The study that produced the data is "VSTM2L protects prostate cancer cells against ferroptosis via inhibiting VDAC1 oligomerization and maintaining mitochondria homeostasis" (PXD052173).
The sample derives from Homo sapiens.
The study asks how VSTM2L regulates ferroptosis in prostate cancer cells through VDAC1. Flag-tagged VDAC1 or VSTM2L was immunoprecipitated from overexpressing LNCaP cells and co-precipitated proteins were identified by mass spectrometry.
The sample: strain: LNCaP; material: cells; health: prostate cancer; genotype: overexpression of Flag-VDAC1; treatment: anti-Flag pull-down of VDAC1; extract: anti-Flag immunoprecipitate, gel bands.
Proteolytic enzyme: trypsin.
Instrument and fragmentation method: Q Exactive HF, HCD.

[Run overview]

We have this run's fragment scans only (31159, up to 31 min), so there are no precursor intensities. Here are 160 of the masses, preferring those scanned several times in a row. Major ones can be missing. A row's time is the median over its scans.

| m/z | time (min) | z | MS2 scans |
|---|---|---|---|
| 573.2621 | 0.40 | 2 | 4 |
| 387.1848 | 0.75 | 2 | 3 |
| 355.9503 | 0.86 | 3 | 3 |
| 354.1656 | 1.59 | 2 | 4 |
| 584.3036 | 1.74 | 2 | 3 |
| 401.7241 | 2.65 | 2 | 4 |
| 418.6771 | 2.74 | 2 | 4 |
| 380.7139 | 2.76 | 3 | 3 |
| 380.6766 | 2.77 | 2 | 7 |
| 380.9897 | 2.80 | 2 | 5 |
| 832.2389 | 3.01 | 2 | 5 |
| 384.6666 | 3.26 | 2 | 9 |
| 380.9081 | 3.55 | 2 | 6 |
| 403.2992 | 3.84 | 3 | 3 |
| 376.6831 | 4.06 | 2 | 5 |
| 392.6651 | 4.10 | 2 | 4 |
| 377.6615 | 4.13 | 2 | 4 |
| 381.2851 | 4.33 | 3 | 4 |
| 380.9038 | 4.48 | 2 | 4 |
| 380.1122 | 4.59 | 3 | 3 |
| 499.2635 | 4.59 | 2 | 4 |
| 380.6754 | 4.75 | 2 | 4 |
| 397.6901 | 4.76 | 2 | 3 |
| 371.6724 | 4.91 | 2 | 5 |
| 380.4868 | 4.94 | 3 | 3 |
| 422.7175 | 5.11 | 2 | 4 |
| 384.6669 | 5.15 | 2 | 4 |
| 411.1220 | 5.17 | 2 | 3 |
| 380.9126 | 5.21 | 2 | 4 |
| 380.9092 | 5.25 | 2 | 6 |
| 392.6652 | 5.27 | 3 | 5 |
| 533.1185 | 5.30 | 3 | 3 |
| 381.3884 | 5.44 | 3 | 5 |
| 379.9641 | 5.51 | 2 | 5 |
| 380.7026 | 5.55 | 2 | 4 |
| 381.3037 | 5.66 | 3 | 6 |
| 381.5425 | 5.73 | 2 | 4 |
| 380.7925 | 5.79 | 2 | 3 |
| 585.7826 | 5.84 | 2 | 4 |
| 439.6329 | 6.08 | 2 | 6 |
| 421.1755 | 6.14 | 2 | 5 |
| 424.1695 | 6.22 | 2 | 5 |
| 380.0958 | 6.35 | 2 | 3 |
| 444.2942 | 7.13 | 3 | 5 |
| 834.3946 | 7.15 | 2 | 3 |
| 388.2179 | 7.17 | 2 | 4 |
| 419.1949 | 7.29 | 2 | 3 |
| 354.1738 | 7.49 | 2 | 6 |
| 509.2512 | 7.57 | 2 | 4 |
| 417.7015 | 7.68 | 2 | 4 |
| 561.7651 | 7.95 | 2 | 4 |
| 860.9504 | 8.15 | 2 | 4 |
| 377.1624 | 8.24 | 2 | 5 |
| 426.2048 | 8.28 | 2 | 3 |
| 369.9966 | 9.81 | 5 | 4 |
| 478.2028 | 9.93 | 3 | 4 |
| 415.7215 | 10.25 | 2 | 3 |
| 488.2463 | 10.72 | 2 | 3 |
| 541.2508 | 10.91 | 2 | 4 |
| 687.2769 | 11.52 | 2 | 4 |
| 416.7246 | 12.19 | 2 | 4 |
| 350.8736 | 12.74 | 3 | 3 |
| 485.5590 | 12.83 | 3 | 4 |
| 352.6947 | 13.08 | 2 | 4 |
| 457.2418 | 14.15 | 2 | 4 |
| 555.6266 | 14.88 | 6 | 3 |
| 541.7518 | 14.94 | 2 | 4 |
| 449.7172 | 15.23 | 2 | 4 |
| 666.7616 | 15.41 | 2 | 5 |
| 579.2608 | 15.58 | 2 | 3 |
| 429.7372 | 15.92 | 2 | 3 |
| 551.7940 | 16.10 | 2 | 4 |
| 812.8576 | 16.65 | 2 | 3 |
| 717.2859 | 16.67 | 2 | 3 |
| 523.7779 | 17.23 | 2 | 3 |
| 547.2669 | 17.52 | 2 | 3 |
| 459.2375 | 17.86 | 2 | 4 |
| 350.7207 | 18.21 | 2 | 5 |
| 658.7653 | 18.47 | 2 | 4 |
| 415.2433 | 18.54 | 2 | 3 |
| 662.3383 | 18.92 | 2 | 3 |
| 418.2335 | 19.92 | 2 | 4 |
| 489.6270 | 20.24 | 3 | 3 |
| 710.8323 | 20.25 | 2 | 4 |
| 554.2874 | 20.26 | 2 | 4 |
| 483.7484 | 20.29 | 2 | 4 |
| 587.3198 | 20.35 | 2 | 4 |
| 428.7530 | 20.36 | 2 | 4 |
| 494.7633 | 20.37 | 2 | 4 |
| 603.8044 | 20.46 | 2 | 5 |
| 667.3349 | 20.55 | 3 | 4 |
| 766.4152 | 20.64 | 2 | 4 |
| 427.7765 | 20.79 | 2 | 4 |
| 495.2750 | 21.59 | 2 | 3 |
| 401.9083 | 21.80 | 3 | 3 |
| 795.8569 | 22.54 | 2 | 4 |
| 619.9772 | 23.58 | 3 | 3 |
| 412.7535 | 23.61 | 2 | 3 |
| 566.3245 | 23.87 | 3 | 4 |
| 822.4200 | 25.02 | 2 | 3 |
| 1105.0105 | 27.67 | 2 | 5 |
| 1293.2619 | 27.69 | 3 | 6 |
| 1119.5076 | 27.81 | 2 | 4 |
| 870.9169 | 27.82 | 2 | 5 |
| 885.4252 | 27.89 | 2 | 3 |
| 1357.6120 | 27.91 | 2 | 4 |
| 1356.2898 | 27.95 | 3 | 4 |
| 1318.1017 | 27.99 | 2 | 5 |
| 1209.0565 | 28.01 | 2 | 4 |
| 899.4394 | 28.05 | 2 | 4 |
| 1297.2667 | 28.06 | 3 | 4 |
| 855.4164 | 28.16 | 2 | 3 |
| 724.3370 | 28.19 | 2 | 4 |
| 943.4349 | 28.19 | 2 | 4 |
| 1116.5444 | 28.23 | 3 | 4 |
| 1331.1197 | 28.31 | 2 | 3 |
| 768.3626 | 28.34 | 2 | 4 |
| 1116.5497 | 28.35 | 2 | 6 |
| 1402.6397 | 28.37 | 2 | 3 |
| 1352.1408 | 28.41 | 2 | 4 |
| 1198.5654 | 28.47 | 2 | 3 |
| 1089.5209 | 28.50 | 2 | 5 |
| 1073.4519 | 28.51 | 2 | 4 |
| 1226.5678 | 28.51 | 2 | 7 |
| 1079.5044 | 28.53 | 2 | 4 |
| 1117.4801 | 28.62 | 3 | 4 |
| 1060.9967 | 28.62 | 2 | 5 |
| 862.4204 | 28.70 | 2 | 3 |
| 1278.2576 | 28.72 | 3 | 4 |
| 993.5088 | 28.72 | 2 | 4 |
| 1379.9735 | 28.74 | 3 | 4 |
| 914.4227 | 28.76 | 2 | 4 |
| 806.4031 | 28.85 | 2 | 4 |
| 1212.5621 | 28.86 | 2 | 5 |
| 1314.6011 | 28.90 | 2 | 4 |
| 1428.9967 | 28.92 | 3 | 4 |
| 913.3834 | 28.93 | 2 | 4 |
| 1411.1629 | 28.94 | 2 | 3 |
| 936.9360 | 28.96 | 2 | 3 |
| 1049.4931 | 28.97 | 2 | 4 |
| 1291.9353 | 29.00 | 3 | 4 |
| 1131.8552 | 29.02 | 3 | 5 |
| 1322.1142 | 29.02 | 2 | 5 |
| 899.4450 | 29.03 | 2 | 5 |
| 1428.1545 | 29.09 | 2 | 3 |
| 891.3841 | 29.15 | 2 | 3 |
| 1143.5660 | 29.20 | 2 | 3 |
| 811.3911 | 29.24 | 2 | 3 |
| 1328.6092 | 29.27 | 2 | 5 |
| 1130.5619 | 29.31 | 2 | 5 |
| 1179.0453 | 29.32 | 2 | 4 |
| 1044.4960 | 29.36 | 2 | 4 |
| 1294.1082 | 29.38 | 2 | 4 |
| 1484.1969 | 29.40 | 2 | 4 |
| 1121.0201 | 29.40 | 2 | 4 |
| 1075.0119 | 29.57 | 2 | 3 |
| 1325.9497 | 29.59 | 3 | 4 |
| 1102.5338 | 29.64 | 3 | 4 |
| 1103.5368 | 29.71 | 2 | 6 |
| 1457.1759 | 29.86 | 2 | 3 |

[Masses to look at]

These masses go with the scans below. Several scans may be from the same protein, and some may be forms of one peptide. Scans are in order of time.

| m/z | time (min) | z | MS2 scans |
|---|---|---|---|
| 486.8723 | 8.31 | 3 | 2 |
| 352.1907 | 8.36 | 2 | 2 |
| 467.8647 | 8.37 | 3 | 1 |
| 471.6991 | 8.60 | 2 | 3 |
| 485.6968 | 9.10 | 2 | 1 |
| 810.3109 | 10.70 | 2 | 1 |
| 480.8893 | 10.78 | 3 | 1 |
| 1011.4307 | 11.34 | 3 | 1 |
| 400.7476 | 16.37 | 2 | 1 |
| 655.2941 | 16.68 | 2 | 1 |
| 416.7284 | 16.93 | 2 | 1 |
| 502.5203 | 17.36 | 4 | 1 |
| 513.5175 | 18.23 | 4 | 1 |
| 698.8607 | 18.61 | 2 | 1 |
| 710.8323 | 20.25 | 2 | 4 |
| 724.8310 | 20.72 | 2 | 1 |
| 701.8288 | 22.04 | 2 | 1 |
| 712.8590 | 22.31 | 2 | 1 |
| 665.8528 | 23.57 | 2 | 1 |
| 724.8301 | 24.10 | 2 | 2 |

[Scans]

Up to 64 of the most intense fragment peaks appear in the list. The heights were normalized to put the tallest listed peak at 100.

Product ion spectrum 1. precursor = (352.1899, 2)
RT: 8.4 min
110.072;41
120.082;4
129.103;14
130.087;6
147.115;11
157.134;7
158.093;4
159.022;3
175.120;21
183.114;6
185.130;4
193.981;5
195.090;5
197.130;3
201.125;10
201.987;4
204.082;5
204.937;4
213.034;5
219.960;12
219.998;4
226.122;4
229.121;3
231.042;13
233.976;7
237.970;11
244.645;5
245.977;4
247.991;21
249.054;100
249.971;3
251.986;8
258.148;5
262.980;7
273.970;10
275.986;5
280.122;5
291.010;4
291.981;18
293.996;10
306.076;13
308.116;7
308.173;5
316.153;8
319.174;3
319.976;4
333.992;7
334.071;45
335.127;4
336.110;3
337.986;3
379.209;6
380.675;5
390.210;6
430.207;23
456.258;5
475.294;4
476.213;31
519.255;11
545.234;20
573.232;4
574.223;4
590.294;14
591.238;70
Sequences that fit:
#1 IAEAGSR, fairly confident
From: Catenin alpha-1 (CTNNA1, P35221) (or a close relative)
What each peak is: 175.120 [y_1]; 319.174 [y_3]; 390.210 [y_4]; 519.255 [y_5]; 590.294 [y_6]; 185.130 [b_2]; 158.093 [y_1-NH3]; 157.134 [a_2]

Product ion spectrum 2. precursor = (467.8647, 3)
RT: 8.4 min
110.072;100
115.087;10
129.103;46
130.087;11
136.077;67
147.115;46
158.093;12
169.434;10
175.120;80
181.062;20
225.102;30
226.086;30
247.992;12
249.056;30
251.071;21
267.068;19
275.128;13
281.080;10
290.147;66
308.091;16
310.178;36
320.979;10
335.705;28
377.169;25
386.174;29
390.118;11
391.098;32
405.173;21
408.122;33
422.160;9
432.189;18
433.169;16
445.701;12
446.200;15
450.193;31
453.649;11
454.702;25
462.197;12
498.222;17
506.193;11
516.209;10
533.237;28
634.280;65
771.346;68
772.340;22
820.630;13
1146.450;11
Sequences that fit:
#1 ENYSHHTQDDR, confident
From: TATA-binding protein-associated factor 2N (TAF15, Q92804)
What each peak is: 175.120 [y_1]; 290.147 [y_2]; 405.173 [y_3]; 533.237 [y_4]; 634.280 [y_5]; 771.346 [y_6]; 386.174 [y_6++]; 454.702 [y_7++]; 498.222 [y_8++]; 158.093 [y_1-NH3]; 516.209 [y_4-NH3]; 377.169 [y_6-H2O++]; 445.701 [y_7-H2O++]; 446.200 [y_7-NH3++]; 226.086 [b_2-H2O]; 462.197 [precursor-NH3+++]; 275.128 [int. HH]; 110.072 [imm. H]; 136.077 [imm. Y]

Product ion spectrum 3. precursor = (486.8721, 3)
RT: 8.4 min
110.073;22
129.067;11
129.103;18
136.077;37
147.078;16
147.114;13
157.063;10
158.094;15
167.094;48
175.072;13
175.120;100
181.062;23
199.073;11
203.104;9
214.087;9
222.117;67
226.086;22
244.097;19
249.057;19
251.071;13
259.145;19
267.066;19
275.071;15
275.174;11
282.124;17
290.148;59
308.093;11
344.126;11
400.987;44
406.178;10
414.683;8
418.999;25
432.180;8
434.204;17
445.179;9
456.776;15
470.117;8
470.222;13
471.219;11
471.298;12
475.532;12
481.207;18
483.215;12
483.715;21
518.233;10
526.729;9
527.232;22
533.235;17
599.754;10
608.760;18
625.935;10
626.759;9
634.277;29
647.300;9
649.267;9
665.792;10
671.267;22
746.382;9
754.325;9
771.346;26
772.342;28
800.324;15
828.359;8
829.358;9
Compared with scan 2, this peptide measures about 57.02 Da heavier. Recurring here: scan 2's y_1, y_2, y_4 and y_5. Shifted by that mass, divided by the ion's charge: that scan's y_6 to 828.359, y_6++ to 414.683, y_7++ to 483.215, y_8++ to 526.729.
Sequences that fit:
#1 ENYSHH(+57.02)TQDDR, leaning
#2 ENYSH(+57.02)HTQDDR, doubtful
Too few site-determining ions to place the modification firmly.
From: TATA-binding protein-associated factor 2N (TAF15, Q92804)
What each peak is (first sequence): 175.120 [y_1]; 290.148 [y_2]; 533.235 [y_4]; 634.277 [y_5]; 828.359 [y_6]; 414.683 [y_6++]; 483.215 [y_7++]; 526.729 [y_8++]; 244.097 [b_2]; 158.094 [y_1-NH3]; 406.178 [y_6-NH3++]; 599.754 [y_9-NH3++]; 226.086 [b_2-H2O]; 110.073 [imm. H]; 136.077 [imm. Y]; 829.358 [y_6 M+1]

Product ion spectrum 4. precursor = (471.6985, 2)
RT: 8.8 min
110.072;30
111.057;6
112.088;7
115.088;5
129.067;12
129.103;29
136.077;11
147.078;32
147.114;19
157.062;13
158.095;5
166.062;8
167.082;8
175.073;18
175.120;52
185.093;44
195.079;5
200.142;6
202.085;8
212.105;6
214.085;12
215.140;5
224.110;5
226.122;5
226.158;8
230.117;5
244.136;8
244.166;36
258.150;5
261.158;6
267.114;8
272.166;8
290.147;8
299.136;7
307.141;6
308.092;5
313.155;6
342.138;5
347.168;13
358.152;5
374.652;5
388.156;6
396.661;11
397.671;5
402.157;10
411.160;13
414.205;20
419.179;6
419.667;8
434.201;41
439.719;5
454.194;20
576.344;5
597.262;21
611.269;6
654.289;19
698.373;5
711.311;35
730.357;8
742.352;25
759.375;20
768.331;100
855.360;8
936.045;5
Sequences that fit:
#1 SSGGGYSGDR, confident
From: TATA-binding protein-associated factor 2N (TAF15, Q92804)
What each peak is: 175.120 [y_1]; 290.147 [y_2]; 347.168 [y_3]; 434.201 [y_4]; 597.262 [y_5]; 299.136 [y_5++]; 654.289 [y_6]; 711.311 [y_7]; 768.331 [y_8]; 855.360 [y_9]; 175.073 [b_2]; 158.095 [y_1-NH3]; 419.179 [y_9-H2O++]; 419.667 [y_9-NH3++]; 157.062 [b_2-H2O]; 214.085 [b_3-H2O]; 147.078 [a_2]; 202.085 [int. SGG]; 112.088 [imm. R-NH3]; 136.077 [imm. Y]

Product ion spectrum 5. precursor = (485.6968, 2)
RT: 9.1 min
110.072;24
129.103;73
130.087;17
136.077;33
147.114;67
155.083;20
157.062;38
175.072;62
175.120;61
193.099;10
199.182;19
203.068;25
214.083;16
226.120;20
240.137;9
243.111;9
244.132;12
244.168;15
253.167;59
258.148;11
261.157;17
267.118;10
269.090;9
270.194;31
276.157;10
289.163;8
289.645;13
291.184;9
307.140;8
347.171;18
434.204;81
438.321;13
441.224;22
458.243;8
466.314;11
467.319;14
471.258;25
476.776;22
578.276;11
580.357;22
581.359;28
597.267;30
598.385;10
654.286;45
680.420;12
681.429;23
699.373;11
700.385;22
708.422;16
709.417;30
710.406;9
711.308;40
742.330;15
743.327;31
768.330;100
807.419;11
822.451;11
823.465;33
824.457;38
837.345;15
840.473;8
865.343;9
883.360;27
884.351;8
Against scan 4, the neutral mass is about 28.00 Da heavier. The peaks in common include that scan's y_1, y_3, y_4, y_5, y_6, y_7 and y_8. Moved by the same mass: scan 4's b_2 to 203.068, y_9 to 883.360.
Sequences that fit:
#1 SS(+27.99)GGGYSGDR, leaning
#2 (+27.99)-SSGGGYSGDR, doubtful
#3 S(+27.99)SGGGYSGDR, doubtful
Too few site-determining ions to place the modification firmly.
From: TATA-binding protein-associated factor 2N (TAF15, Q92804)
What each peak is (first sequence): 175.120 [y_1]; 347.171 [y_3]; 434.204 [y_4]; 597.267 [y_5]; 654.286 [y_6]; 711.308 [y_7]; 768.330 [y_8]; 883.360 [y_9]; 203.068 [b_2]; 865.343 [y_9-H2O]; 175.072 [a_2]; 136.077 [imm. Y]

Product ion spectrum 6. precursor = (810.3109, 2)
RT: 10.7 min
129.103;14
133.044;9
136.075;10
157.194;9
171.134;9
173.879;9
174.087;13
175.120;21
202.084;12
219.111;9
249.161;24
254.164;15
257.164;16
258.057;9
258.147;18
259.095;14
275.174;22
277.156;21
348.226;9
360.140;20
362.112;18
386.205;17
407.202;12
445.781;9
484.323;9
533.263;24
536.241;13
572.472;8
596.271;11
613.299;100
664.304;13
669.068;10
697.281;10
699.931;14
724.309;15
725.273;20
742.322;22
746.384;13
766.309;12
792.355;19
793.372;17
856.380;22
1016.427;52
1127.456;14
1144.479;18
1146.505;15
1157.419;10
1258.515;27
Sequences that fit:
#1 NSC(+57.02)NQC(+57.02)NEPRPED, confident
From: TATA-binding protein-associated factor 2N (TAF15, Q92804)
What each peak is: 360.140 [y_3]; 613.299 [y_5]; 742.322 [y_6]; 856.380 [y_7]; 1016.427 [y_8]; 1144.479 [y_9]; 1258.515 [y_10]; 202.084 [b_2]; 362.112 [b_3]; 596.271 [y_5-NH3]; 1127.456 [y_9-NH3]; 174.087 [a_2]; 133.044 [imm. C(cam)]

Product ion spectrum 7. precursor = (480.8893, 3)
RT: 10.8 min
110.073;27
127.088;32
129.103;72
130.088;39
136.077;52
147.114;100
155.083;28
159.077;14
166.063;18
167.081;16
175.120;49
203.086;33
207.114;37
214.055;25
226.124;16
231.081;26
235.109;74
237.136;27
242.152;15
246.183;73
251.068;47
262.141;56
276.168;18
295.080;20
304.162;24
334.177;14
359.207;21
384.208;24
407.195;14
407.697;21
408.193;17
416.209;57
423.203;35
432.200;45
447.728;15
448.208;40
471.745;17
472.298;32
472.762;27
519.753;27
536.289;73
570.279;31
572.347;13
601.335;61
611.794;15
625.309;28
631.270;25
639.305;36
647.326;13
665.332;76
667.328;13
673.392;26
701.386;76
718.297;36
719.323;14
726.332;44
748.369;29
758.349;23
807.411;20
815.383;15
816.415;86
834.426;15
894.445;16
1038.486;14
Sequences that fit:
#1 GPM(+15.99)TGSSGGDR(+14.02)GGFK, doubtful
From: TATA-binding protein-associated factor 2N (TAF15, Q92804), if the peptide is right
What each peak is: 147.114 [y_1]; 807.411 [y_8]; 894.445 [y_9]; 447.728 [y_9++]; 1038.486 [y_11]; 519.753 [y_11++]; 570.279 [y_12++]; 155.083 [b_2]; 129.103 [y_1-H2O]; 130.088 [y_1-NH3]; 334.177 [y_3-NH3]; 127.088 [a_2]

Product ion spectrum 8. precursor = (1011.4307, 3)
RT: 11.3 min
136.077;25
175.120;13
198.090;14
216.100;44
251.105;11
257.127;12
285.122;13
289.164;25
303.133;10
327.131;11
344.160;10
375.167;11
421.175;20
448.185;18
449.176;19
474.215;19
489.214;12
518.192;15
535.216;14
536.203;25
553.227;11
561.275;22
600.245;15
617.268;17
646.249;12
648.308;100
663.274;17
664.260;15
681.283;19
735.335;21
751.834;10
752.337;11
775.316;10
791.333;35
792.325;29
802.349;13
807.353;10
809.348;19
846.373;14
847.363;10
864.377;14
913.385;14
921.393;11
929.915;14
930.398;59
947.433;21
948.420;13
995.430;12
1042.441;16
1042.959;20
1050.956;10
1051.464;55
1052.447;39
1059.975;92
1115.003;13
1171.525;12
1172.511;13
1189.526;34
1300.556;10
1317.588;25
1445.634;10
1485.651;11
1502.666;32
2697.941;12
Sequences that fit:
#1 QSSYSQQPYNNQGQQQNM(+57.02)ESSGSQGGR, doubtful
From: TATA-binding protein-associated factor 2N (TAF15, Q92804), if the peptide is right
What each peak is: 175.120 [y_1]; 289.164 [y_3]; 561.275 [y_6]; 648.308 [y_7]; 735.335 [y_8]; 864.377 [y_9]; 1052.447 [y_10]; 216.100 [b_2]; 303.133 [b_3]; 553.227 [b_5]; 681.283 [b_6]; 809.348 [b_7]; 846.373 [y_9-H2O]; 847.363 [y_9-NH3]; 198.090 [b_2-H2O]; 285.122 [b_3-H2O]; 448.185 [b_4-H2O]; 535.216 [b_5-H2O]; 536.203 [b_5-NH3]; 663.274 [b_6-H2O]; 664.260 [b_6-NH3]; 791.333 [b_7-H2O]; 792.325 [b_7-NH3]; 1051.464 [b_9-H2O]; 251.105 [int. SY]; 257.127 [int. QQ]; 344.160 [int. SQQ]; 375.167 [int. PYN]; 489.214 [int. PYNN]; 617.268 [int. PYNNQ]; 136.077 [imm. Y]

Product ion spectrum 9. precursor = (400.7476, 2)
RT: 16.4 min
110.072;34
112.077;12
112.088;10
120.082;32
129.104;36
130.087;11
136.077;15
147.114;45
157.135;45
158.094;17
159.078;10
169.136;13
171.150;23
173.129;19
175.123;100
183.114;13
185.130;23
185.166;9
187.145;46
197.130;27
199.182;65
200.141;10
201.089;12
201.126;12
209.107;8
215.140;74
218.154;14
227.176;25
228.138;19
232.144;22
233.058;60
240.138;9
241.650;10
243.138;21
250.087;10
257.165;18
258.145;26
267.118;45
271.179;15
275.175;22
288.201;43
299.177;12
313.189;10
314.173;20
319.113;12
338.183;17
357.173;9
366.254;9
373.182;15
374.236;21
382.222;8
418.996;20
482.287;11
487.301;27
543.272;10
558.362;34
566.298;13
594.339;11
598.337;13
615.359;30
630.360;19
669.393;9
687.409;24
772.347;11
Sequences that fit:
#1 LEAIVQK, confident
From: Retinoic acid-induced protein 1 (RAI1, Q7Z5J4) (or a close relative)
What each peak is: 147.114 [y_1]; 275.175 [y_2]; 374.236 [y_3]; 558.362 [y_5]; 687.409 [y_6]; 243.138 [b_2]; 314.173 [b_3]; 129.104 [y_1-H2O]; 130.087 [y_1-NH3]; 257.165 [y_2-H2O]; 258.145 [y_2-NH3]; 669.393 [y_6-H2O]; 215.140 [a_2]

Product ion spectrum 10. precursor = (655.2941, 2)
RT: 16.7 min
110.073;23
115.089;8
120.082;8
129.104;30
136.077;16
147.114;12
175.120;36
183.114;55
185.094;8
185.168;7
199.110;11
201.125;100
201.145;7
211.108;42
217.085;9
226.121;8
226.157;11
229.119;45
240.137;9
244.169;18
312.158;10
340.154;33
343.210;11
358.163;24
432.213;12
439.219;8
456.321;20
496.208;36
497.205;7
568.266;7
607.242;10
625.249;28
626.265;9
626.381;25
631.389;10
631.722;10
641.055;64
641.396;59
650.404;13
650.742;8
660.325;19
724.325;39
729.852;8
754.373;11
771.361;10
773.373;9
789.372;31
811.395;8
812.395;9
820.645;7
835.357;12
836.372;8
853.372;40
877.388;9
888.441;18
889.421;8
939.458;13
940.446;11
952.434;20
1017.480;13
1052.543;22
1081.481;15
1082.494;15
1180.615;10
Sequences that fit:
#1 EVEVEVESM(+15.99)DK, confident
From: Staphylococcal nuclease domain-containing protein 1 (SND1, Q7KZF4)
What each peak is: 147.114 [y_1]; 496.208 [y_4]; 625.249 [y_5]; 724.325 [y_6]; 853.372 [y_7]; 952.434 [y_8]; 1081.481 [y_9]; 229.119 [b_2]; 358.163 [b_3]; 129.104 [y_1-H2O]; 432.213 [y_4-CH4SO]; 607.242 [y_5-H2O]; 660.325 [y_6-CH4SO]; 835.357 [y_7-H2O]; 888.441 [y_8-CH4SO]; 1017.480 [y_9-CH4SO]; 211.108 [b_2-H2O]; 340.154 [b_3-H2O]; 439.219 [b_4-H2O]; 568.266 [b_5-H2O]; 201.125 [a_2]; 1082.494 [y_9 M+1]

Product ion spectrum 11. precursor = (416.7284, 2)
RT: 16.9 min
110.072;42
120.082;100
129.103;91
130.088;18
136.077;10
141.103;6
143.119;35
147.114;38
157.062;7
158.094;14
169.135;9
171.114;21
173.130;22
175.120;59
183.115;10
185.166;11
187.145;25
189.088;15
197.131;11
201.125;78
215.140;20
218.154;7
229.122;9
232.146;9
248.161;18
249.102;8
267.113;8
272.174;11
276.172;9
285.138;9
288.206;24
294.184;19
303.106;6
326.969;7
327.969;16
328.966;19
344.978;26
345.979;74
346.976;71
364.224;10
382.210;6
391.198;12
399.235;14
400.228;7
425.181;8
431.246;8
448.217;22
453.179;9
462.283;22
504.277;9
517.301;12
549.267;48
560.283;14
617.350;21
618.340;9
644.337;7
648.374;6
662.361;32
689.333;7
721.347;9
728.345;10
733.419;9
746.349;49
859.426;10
Sequences that fit:
#1 VTQLTDR, tentative
From: Desmoplakin (DSP, P15924), if the peptide is right
What each peak is: 175.120 [y_1]; 391.198 [y_3]; 504.277 [y_4]; 201.125 [b_2]; 158.094 [y_1-NH3]; 183.115 [b_2-H2O]; 173.130 [a_2]

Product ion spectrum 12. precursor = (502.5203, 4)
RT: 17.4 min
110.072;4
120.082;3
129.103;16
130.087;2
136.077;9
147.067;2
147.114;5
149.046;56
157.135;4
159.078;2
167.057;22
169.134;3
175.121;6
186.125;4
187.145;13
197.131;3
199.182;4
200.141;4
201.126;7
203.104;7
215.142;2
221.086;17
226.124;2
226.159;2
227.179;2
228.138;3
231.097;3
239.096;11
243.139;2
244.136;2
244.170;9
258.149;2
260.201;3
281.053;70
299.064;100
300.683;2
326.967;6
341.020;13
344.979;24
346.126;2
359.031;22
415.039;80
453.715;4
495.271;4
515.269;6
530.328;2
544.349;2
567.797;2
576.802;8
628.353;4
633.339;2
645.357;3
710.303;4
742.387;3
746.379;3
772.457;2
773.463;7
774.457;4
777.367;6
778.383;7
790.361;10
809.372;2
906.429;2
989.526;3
Sequences that fit:
#1 TGKPMINLYTDKDTGKPK, fairly confident
From: TATA-binding protein-associated factor 2N (TAF15, Q92804)
What each peak is: 147.114 [y_1]; 244.170 [y_2]; 215.142 [y_4++]; 530.328 [y_5]; 645.357 [y_6]; 773.463 [y_7]; 989.526 [y_9]; 495.271 [y_9++]; 576.802 [y_10++]; 633.339 [y_11++]; 159.078 [b_2]; 515.269 [b_5]; 628.353 [b_6]; 742.387 [b_7]; 129.103 [y_1-H2O]; 130.087 [y_1-NH3]; 567.797 [y_10-H2O++]; 136.077 [imm. Y]

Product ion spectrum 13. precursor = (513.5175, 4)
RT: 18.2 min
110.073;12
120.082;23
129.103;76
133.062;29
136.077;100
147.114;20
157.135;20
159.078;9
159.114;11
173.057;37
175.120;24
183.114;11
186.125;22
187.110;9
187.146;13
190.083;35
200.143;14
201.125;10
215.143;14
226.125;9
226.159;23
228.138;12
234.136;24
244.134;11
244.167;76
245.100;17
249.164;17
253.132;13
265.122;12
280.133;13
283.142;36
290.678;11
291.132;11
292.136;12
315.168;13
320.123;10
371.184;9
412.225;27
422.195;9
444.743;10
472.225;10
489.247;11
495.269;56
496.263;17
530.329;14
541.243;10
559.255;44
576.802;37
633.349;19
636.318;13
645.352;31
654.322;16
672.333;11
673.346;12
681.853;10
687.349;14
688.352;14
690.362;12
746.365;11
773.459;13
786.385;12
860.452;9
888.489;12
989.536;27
Against scan 12, this peptide measures about 43.99 Da heavier. The peaks in common include that scan's y_4++, y_5, y_6, y_7, y_9, y_9++, y_10++ and y_11++. Shifted by that mass: that scan's b_5 to 559.255, b_6 to 672.333, b_7 to 786.385.
Sequences that fit:
#1 (+27.99)-TGKPM(+15.99)INLYTDKDTGKPK, fairly confident
From: TATA-binding protein-associated factor 2N (TAF15, Q92804)
What each peak is: 147.114 [y_1]; 244.167 [y_2]; 215.143 [y_4++]; 530.329 [y_5]; 645.352 [y_6]; 773.459 [y_7]; 888.489 [y_8]; 444.743 [y_8++]; 989.536 [y_9]; 495.269 [y_9++]; 576.802 [y_10++]; 633.349 [y_11++]; 690.362 [y_12++]; 315.168 [b_3]; 412.225 [b_4]; 559.255 [b_5]; 280.133 [b_5++]; 672.333 [b_6]; 786.385 [b_7]; 129.103 [y_1-H2O]; 681.853 [y_12-NH3++]; 860.452 [y_15-NH3++]; 541.243 [b_5-H2O]; 654.322 [b_6-H2O]; 159.078 [a_2]; 186.125 [int. GK]; 472.225 [int. PM(+15.99)IN]; 136.077 [imm. Y]

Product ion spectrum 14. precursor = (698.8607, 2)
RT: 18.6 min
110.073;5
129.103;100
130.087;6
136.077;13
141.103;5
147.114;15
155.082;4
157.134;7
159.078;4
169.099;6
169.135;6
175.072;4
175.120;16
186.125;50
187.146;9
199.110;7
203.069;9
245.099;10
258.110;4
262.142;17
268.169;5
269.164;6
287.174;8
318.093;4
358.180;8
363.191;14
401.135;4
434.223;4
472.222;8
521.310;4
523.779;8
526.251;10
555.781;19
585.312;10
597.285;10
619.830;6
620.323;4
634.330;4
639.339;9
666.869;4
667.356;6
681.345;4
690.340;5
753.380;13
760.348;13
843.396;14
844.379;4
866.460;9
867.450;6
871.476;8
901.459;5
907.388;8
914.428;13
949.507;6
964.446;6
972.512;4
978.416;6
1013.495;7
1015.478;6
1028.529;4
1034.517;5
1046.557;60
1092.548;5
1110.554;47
Sequences that fit:
#1 TGKPM(+15.99)INLYTDK, confident
From: TATA-binding protein-associated factor 2N (TAF15, Q92804)
What each peak is: 147.114 [y_1]; 262.142 [y_2]; 363.191 [y_3]; 526.251 [y_4]; 639.339 [y_5]; 753.380 [y_6]; 866.460 [y_7]; 1013.495 [y_8]; 1110.554 [y_9]; 555.781 [y_9++]; 619.830 [y_10++]; 159.078 [b_2]; 287.174 [b_3]; 871.476 [b_8]; 129.103 [y_1-H2O]; 130.087 [y_1-NH3]; 949.507 [y_8-CH4SO]; 1046.557 [y_9-CH4SO]; 1092.548 [y_9-H2O]; 523.779 [y_9-CH4SO++]; 269.164 [b_3-H2O]; 666.869 [precursor-CH4SO++]; 690.340 [precursor-NH3++]; 358.180 [int. PM(+15.99)I]; 472.222 [int. PM(+15.99)IN]; 585.312 [int. PM(+15.99)INL]; 136.077 [imm. Y]

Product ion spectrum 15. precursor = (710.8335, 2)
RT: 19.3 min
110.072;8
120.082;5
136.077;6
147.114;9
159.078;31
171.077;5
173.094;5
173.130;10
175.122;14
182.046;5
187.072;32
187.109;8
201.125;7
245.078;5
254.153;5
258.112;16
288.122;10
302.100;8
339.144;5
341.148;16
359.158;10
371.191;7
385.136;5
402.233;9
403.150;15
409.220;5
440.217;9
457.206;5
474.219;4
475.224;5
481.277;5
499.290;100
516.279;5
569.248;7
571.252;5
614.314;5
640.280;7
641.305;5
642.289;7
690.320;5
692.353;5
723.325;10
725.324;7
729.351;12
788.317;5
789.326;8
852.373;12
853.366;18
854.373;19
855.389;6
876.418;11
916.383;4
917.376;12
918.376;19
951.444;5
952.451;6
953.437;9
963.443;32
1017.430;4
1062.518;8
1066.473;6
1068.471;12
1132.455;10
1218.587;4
Sequences that fit:
#1 GEATVSFDDPPSAK, confident
From: TATA-binding protein-associated factor 2N (TAF15, Q92804) (or a close relative)
What each peak is: 147.114 [y_1]; 402.233 [y_4]; 499.290 [y_5]; 614.314 [y_6]; 729.351 [y_7]; 876.418 [y_8]; 963.443 [y_9]; 1062.518 [y_10]; 187.072 [b_2]; 258.112 [b_3]; 359.158 [b_4]; 201.125 [y_2-NH3]; 481.277 [y_5-H2O]; 341.148 [b_4-H2O]; 440.217 [b_5-H2O]; 159.078 [a_2]; 173.094 [int. AT]; 187.109 [int. VS]; 120.082 [imm. F]

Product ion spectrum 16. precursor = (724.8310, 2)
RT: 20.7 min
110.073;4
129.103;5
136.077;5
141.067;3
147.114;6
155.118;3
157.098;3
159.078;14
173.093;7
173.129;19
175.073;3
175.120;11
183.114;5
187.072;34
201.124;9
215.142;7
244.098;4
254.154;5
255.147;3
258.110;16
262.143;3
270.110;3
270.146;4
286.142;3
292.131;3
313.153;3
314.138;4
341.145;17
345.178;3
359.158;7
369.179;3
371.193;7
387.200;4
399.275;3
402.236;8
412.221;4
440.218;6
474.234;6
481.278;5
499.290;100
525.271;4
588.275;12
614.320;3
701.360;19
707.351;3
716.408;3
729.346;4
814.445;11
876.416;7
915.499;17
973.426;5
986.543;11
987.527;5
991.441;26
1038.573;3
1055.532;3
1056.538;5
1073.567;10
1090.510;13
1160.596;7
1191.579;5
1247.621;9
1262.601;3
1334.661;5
Relative to scan 15, the neutral mass is about 28.00 Da heavier. Recurring here: scan 15's b_3, b_4, y_1, y_4, y_5, y_6, y_7 and y_8. Moved by the same mass: that scan's y_9 to 991.441, y_10 to 1090.510.
Sequences that fit:
#1 GEATVS(+27.99)FDDPPSAK, fairly confident
From: TATA-binding protein-associated factor 2N (TAF15, Q92804) (or a close relative)
What each peak is: 147.114 [y_1]; 402.236 [y_4]; 499.290 [y_5]; 614.320 [y_6]; 729.346 [y_7]; 876.416 [y_8]; 991.441 [y_9]; 1090.510 [y_10]; 1262.601 [y_12]; 187.072 [b_2]; 258.110 [b_3]; 359.158 [b_4]; 129.103 [y_1-H2O]; 201.124 [y_2-NH3]; 481.278 [y_5-H2O]; 973.426 [y_9-H2O]; 341.145 [b_4-H2O]; 440.218 [b_5-H2O]; 159.078 [a_2]; 173.093 [int. AT]

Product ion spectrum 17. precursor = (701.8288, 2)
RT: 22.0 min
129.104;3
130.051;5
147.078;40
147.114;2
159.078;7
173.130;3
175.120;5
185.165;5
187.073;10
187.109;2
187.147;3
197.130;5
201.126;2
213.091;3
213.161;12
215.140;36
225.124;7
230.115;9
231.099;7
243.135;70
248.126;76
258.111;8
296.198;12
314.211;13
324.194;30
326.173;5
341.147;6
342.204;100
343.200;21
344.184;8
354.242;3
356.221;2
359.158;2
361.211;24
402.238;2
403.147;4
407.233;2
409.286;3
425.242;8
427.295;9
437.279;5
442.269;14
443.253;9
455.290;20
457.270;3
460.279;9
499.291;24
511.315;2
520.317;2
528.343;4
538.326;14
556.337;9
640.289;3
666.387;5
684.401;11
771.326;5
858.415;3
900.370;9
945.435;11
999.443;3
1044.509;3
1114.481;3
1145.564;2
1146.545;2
Sequences that fit:
#1 GEATVSFD(-18.01)DPPSAK, doubtful
#2 GEATVSFDD(-18.01)PPSAK, doubtful
Too few site-determining ions to place the modification firmly.
From: TATA-binding protein-associated factor 2N (TAF15, Q92804) (or a close relative), if the peptide is right
What each peak is (first sequence): 147.114 [y_1]; 402.238 [y_4]; 499.291 [y_5]; 858.415 [y_8]; 945.435 [y_9]; 1044.509 [y_10]; 1145.564 [y_11]; 187.073 [b_2]; 258.111 [b_3]; 359.158 [b_4]; 129.104 [y_1-H2O]; 201.126 [y_2-NH3]; 341.147 [b_4-H2O]; 159.078 [a_2]; 230.115 [a_3]

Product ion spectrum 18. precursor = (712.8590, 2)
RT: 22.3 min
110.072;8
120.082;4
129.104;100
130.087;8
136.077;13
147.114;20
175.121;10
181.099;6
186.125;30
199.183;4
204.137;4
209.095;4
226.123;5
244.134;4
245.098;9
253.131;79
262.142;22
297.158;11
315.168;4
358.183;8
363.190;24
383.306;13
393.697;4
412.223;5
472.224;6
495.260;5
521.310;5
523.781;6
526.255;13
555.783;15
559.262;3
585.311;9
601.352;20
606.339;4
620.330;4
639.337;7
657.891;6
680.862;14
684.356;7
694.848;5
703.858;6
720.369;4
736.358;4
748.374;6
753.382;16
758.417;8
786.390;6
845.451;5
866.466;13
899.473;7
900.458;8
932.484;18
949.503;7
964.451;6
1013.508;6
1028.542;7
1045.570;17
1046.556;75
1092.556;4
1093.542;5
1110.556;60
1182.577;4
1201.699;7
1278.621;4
Compared with scan 14, the neutral mass is about 28.00 Da heavier. The peaks in common include that scan's y_3, y_4, y_5, y_6, y_7, y_8, y_9 and y_9++. Moved by the same mass: that scan's b_3 to 315.168, b_8 to 899.473.
Sequences that fit:
#1 (+27.99)-TGKPM(+15.99)INLYTDK, fairly confident
From: TATA-binding protein-associated factor 2N (TAF15, Q92804)
What each peak is: 147.114 [y_1]; 262.142 [y_2]; 363.190 [y_3]; 526.255 [y_4]; 639.337 [y_5]; 753.382 [y_6]; 866.466 [y_7]; 1013.508 [y_8]; 1110.556 [y_9]; 555.783 [y_9++]; 315.168 [b_3]; 412.223 [b_4]; 559.262 [b_5]; 786.390 [b_7]; 393.697 [b_7++]; 899.473 [b_8]; 1278.621 [b_11]; 129.104 [y_1-H2O]; 130.087 [y_1-NH3]; 244.134 [y_2-H2O]; 736.358 [y_6-NH3]; 949.503 [y_8-CH4SO]; 1046.556 [y_9-CH4SO]; 1092.556 [y_9-H2O]; 1093.542 [y_9-NH3]; 523.781 [y_9-CH4SO++]; 297.158 [b_3-H2O]; 495.260 [b_5-CH4SO]; 680.862 [precursor-CH4SO++]; 703.858 [precursor-H2O++]; 358.183 [int. PM(+15.99)I]; 472.224 [int. PM(+15.99)IN]; 585.311 [int. PM(+15.99)INL]; 748.374 [int. PM(+15.99)INLY]; 136.077 [imm. Y]

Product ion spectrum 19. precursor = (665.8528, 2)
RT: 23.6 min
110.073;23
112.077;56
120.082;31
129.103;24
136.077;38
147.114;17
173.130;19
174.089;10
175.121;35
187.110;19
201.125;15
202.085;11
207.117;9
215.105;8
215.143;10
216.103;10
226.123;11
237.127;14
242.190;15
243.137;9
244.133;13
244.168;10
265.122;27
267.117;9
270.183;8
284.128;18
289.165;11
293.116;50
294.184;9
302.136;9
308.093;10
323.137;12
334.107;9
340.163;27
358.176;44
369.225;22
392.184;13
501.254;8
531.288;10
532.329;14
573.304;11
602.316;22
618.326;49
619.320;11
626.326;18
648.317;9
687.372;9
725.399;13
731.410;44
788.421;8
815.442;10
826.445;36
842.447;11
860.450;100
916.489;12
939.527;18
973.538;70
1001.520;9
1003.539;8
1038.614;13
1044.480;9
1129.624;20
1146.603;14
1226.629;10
Sequences that fit:
#1 YEVLTVQEPPR, confident
From: Selenocysteine insertion sequence-binding protein 2 (SECISBP2, Q96T21)
What each peak is: 175.121 [y_1]; 369.225 [y_3]; 626.326 [y_5]; 725.399 [y_6]; 826.445 [y_7]; 939.527 [y_8]; 1038.614 [y_9]; 293.116 [b_2]; 392.184 [b_3]; 687.372 [b_6-H2O]; 815.442 [b_7-H2O]; 265.122 [a_2]; 136.077 [imm. Y]

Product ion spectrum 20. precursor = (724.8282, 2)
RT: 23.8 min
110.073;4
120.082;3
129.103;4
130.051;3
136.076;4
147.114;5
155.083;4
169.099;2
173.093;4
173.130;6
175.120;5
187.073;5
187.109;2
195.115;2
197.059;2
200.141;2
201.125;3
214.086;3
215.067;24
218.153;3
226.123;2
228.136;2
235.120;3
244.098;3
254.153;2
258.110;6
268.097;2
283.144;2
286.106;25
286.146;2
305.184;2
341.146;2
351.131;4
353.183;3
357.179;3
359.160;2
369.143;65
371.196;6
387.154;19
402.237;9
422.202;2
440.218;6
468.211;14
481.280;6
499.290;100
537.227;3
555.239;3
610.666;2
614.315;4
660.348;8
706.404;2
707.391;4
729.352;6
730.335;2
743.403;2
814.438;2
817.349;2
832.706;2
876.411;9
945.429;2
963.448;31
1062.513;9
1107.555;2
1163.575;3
The same precursor as scan 16, but 3 min later. A modification may sit on another residue here, which would move the fragments between the two sites. Shared peaks include scan 16's y_1, y_4, y_5, y_6, y_7 and y_8.
Sequences that fit:
#1 (+27.99)-GEATVSFDDPPSAK, fairly confident
From: TATA-binding protein-associated factor 2N (TAF15, Q92804) (or a close relative)
What each peak is: 147.114 [y_1]; 218.153 [y_2]; 305.184 [y_3]; 402.237 [y_4]; 499.290 [y_5]; 614.315 [y_6]; 729.352 [y_7]; 876.411 [y_8]; 963.448 [y_9]; 1062.513 [y_10]; 1163.575 [y_11]; 215.067 [b_2]; 286.106 [b_3]; 387.154 [b_4]; 129.103 [y_1-H2O]; 200.141 [y_2-H2O]; 201.125 [y_2-NH3]; 481.280 [y_5-H2O]; 945.429 [y_9-H2O]; 197.059 [b_2-H2O]; 268.097 [b_3-H2O]; 369.143 [b_4-H2O]; 468.211 [b_5-H2O]; 555.239 [b_6-H2O]; 817.349 [b_8-H2O]; 187.073 [a_2]; 258.110 [a_3]; 359.160 [a_4]; 155.083 [int. AT-H2O]; 169.099 [int. VS-H2O]; 173.093 [int. AT]; 187.109 [int. VS]; 195.115 [int. PP]; 353.183 [int. PPSA]; 120.082 [imm. F]

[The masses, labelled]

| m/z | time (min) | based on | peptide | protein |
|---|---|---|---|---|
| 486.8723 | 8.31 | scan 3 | ENYSHH(+57.02)TQDDR (site uncertain) | TAF15 |
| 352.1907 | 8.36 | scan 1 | IAEAGSR | CTNNA1 (or a close relative) |
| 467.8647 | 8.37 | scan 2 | ENYSHHTQDDR | TAF15 |
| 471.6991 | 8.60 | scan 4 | SSGGGYSGDR | TAF15 |
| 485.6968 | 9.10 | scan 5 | SS(+27.99)GGGYSGDR (site uncertain) | TAF15 |
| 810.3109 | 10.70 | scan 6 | NSC(+57.02)NQC(+57.02)NEPRPED | TAF15 |
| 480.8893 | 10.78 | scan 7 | GPM(+15.99)TGSSGGDR(+14.02)GGFK (only a guess) | TAF15, if the peptide is right |
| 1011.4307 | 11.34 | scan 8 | QSSYSQQPYNNQGQQQNM(+57.02)ESSGSQGGR (only a guess) | TAF15, if the peptide is right |
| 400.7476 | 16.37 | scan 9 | LEAIVQK | RAI1 (or a close relative) |
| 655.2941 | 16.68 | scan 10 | EVEVEVESM(+15.99)DK | SND1 |
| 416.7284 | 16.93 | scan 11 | VTQLTDR (uncertain) | DSP, if the peptide is right |
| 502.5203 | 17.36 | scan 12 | TGKPMINLYTDKDTGKPK | TAF15 |
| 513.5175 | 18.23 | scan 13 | (+27.99)-TGKPM(+15.99)INLYTDKDTGKPK | TAF15 |
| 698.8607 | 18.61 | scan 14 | TGKPM(+15.99)INLYTDK | TAF15 |
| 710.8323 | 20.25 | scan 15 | GEATVSFDDPPSAK | TAF15 (or a close relative) |
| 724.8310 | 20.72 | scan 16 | GEATVS(+27.99)FDDPPSAK | TAF15 (or a close relative) |
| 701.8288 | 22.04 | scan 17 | GEATVSFD(-18.01)DPPSAK (only a guess) | TAF15 (or a close relative), if the peptide is right |
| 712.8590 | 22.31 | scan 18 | (+27.99)-TGKPM(+15.99)INLYTDK | TAF15 |
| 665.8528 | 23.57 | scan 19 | YEVLTVQEPPR | SECISBP2 |
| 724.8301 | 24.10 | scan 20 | (+27.99)-GEATVSFDDPPSAK | TAF15 (or a close relative) |

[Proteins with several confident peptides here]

- Scans 2, 3, 4, 5, 6, 12, 13, 14, 15, 16, 18 and 20: 6 peptides of TATA-binding protein-associated factor 2N (TAF15, Q92804). These scans cover residues 154-164, 266-297, 374-386 and 432-441 of its 592 residues. 1 of the peptides could also come from a close relative. Scans 7, 8 and 17 may belong here too.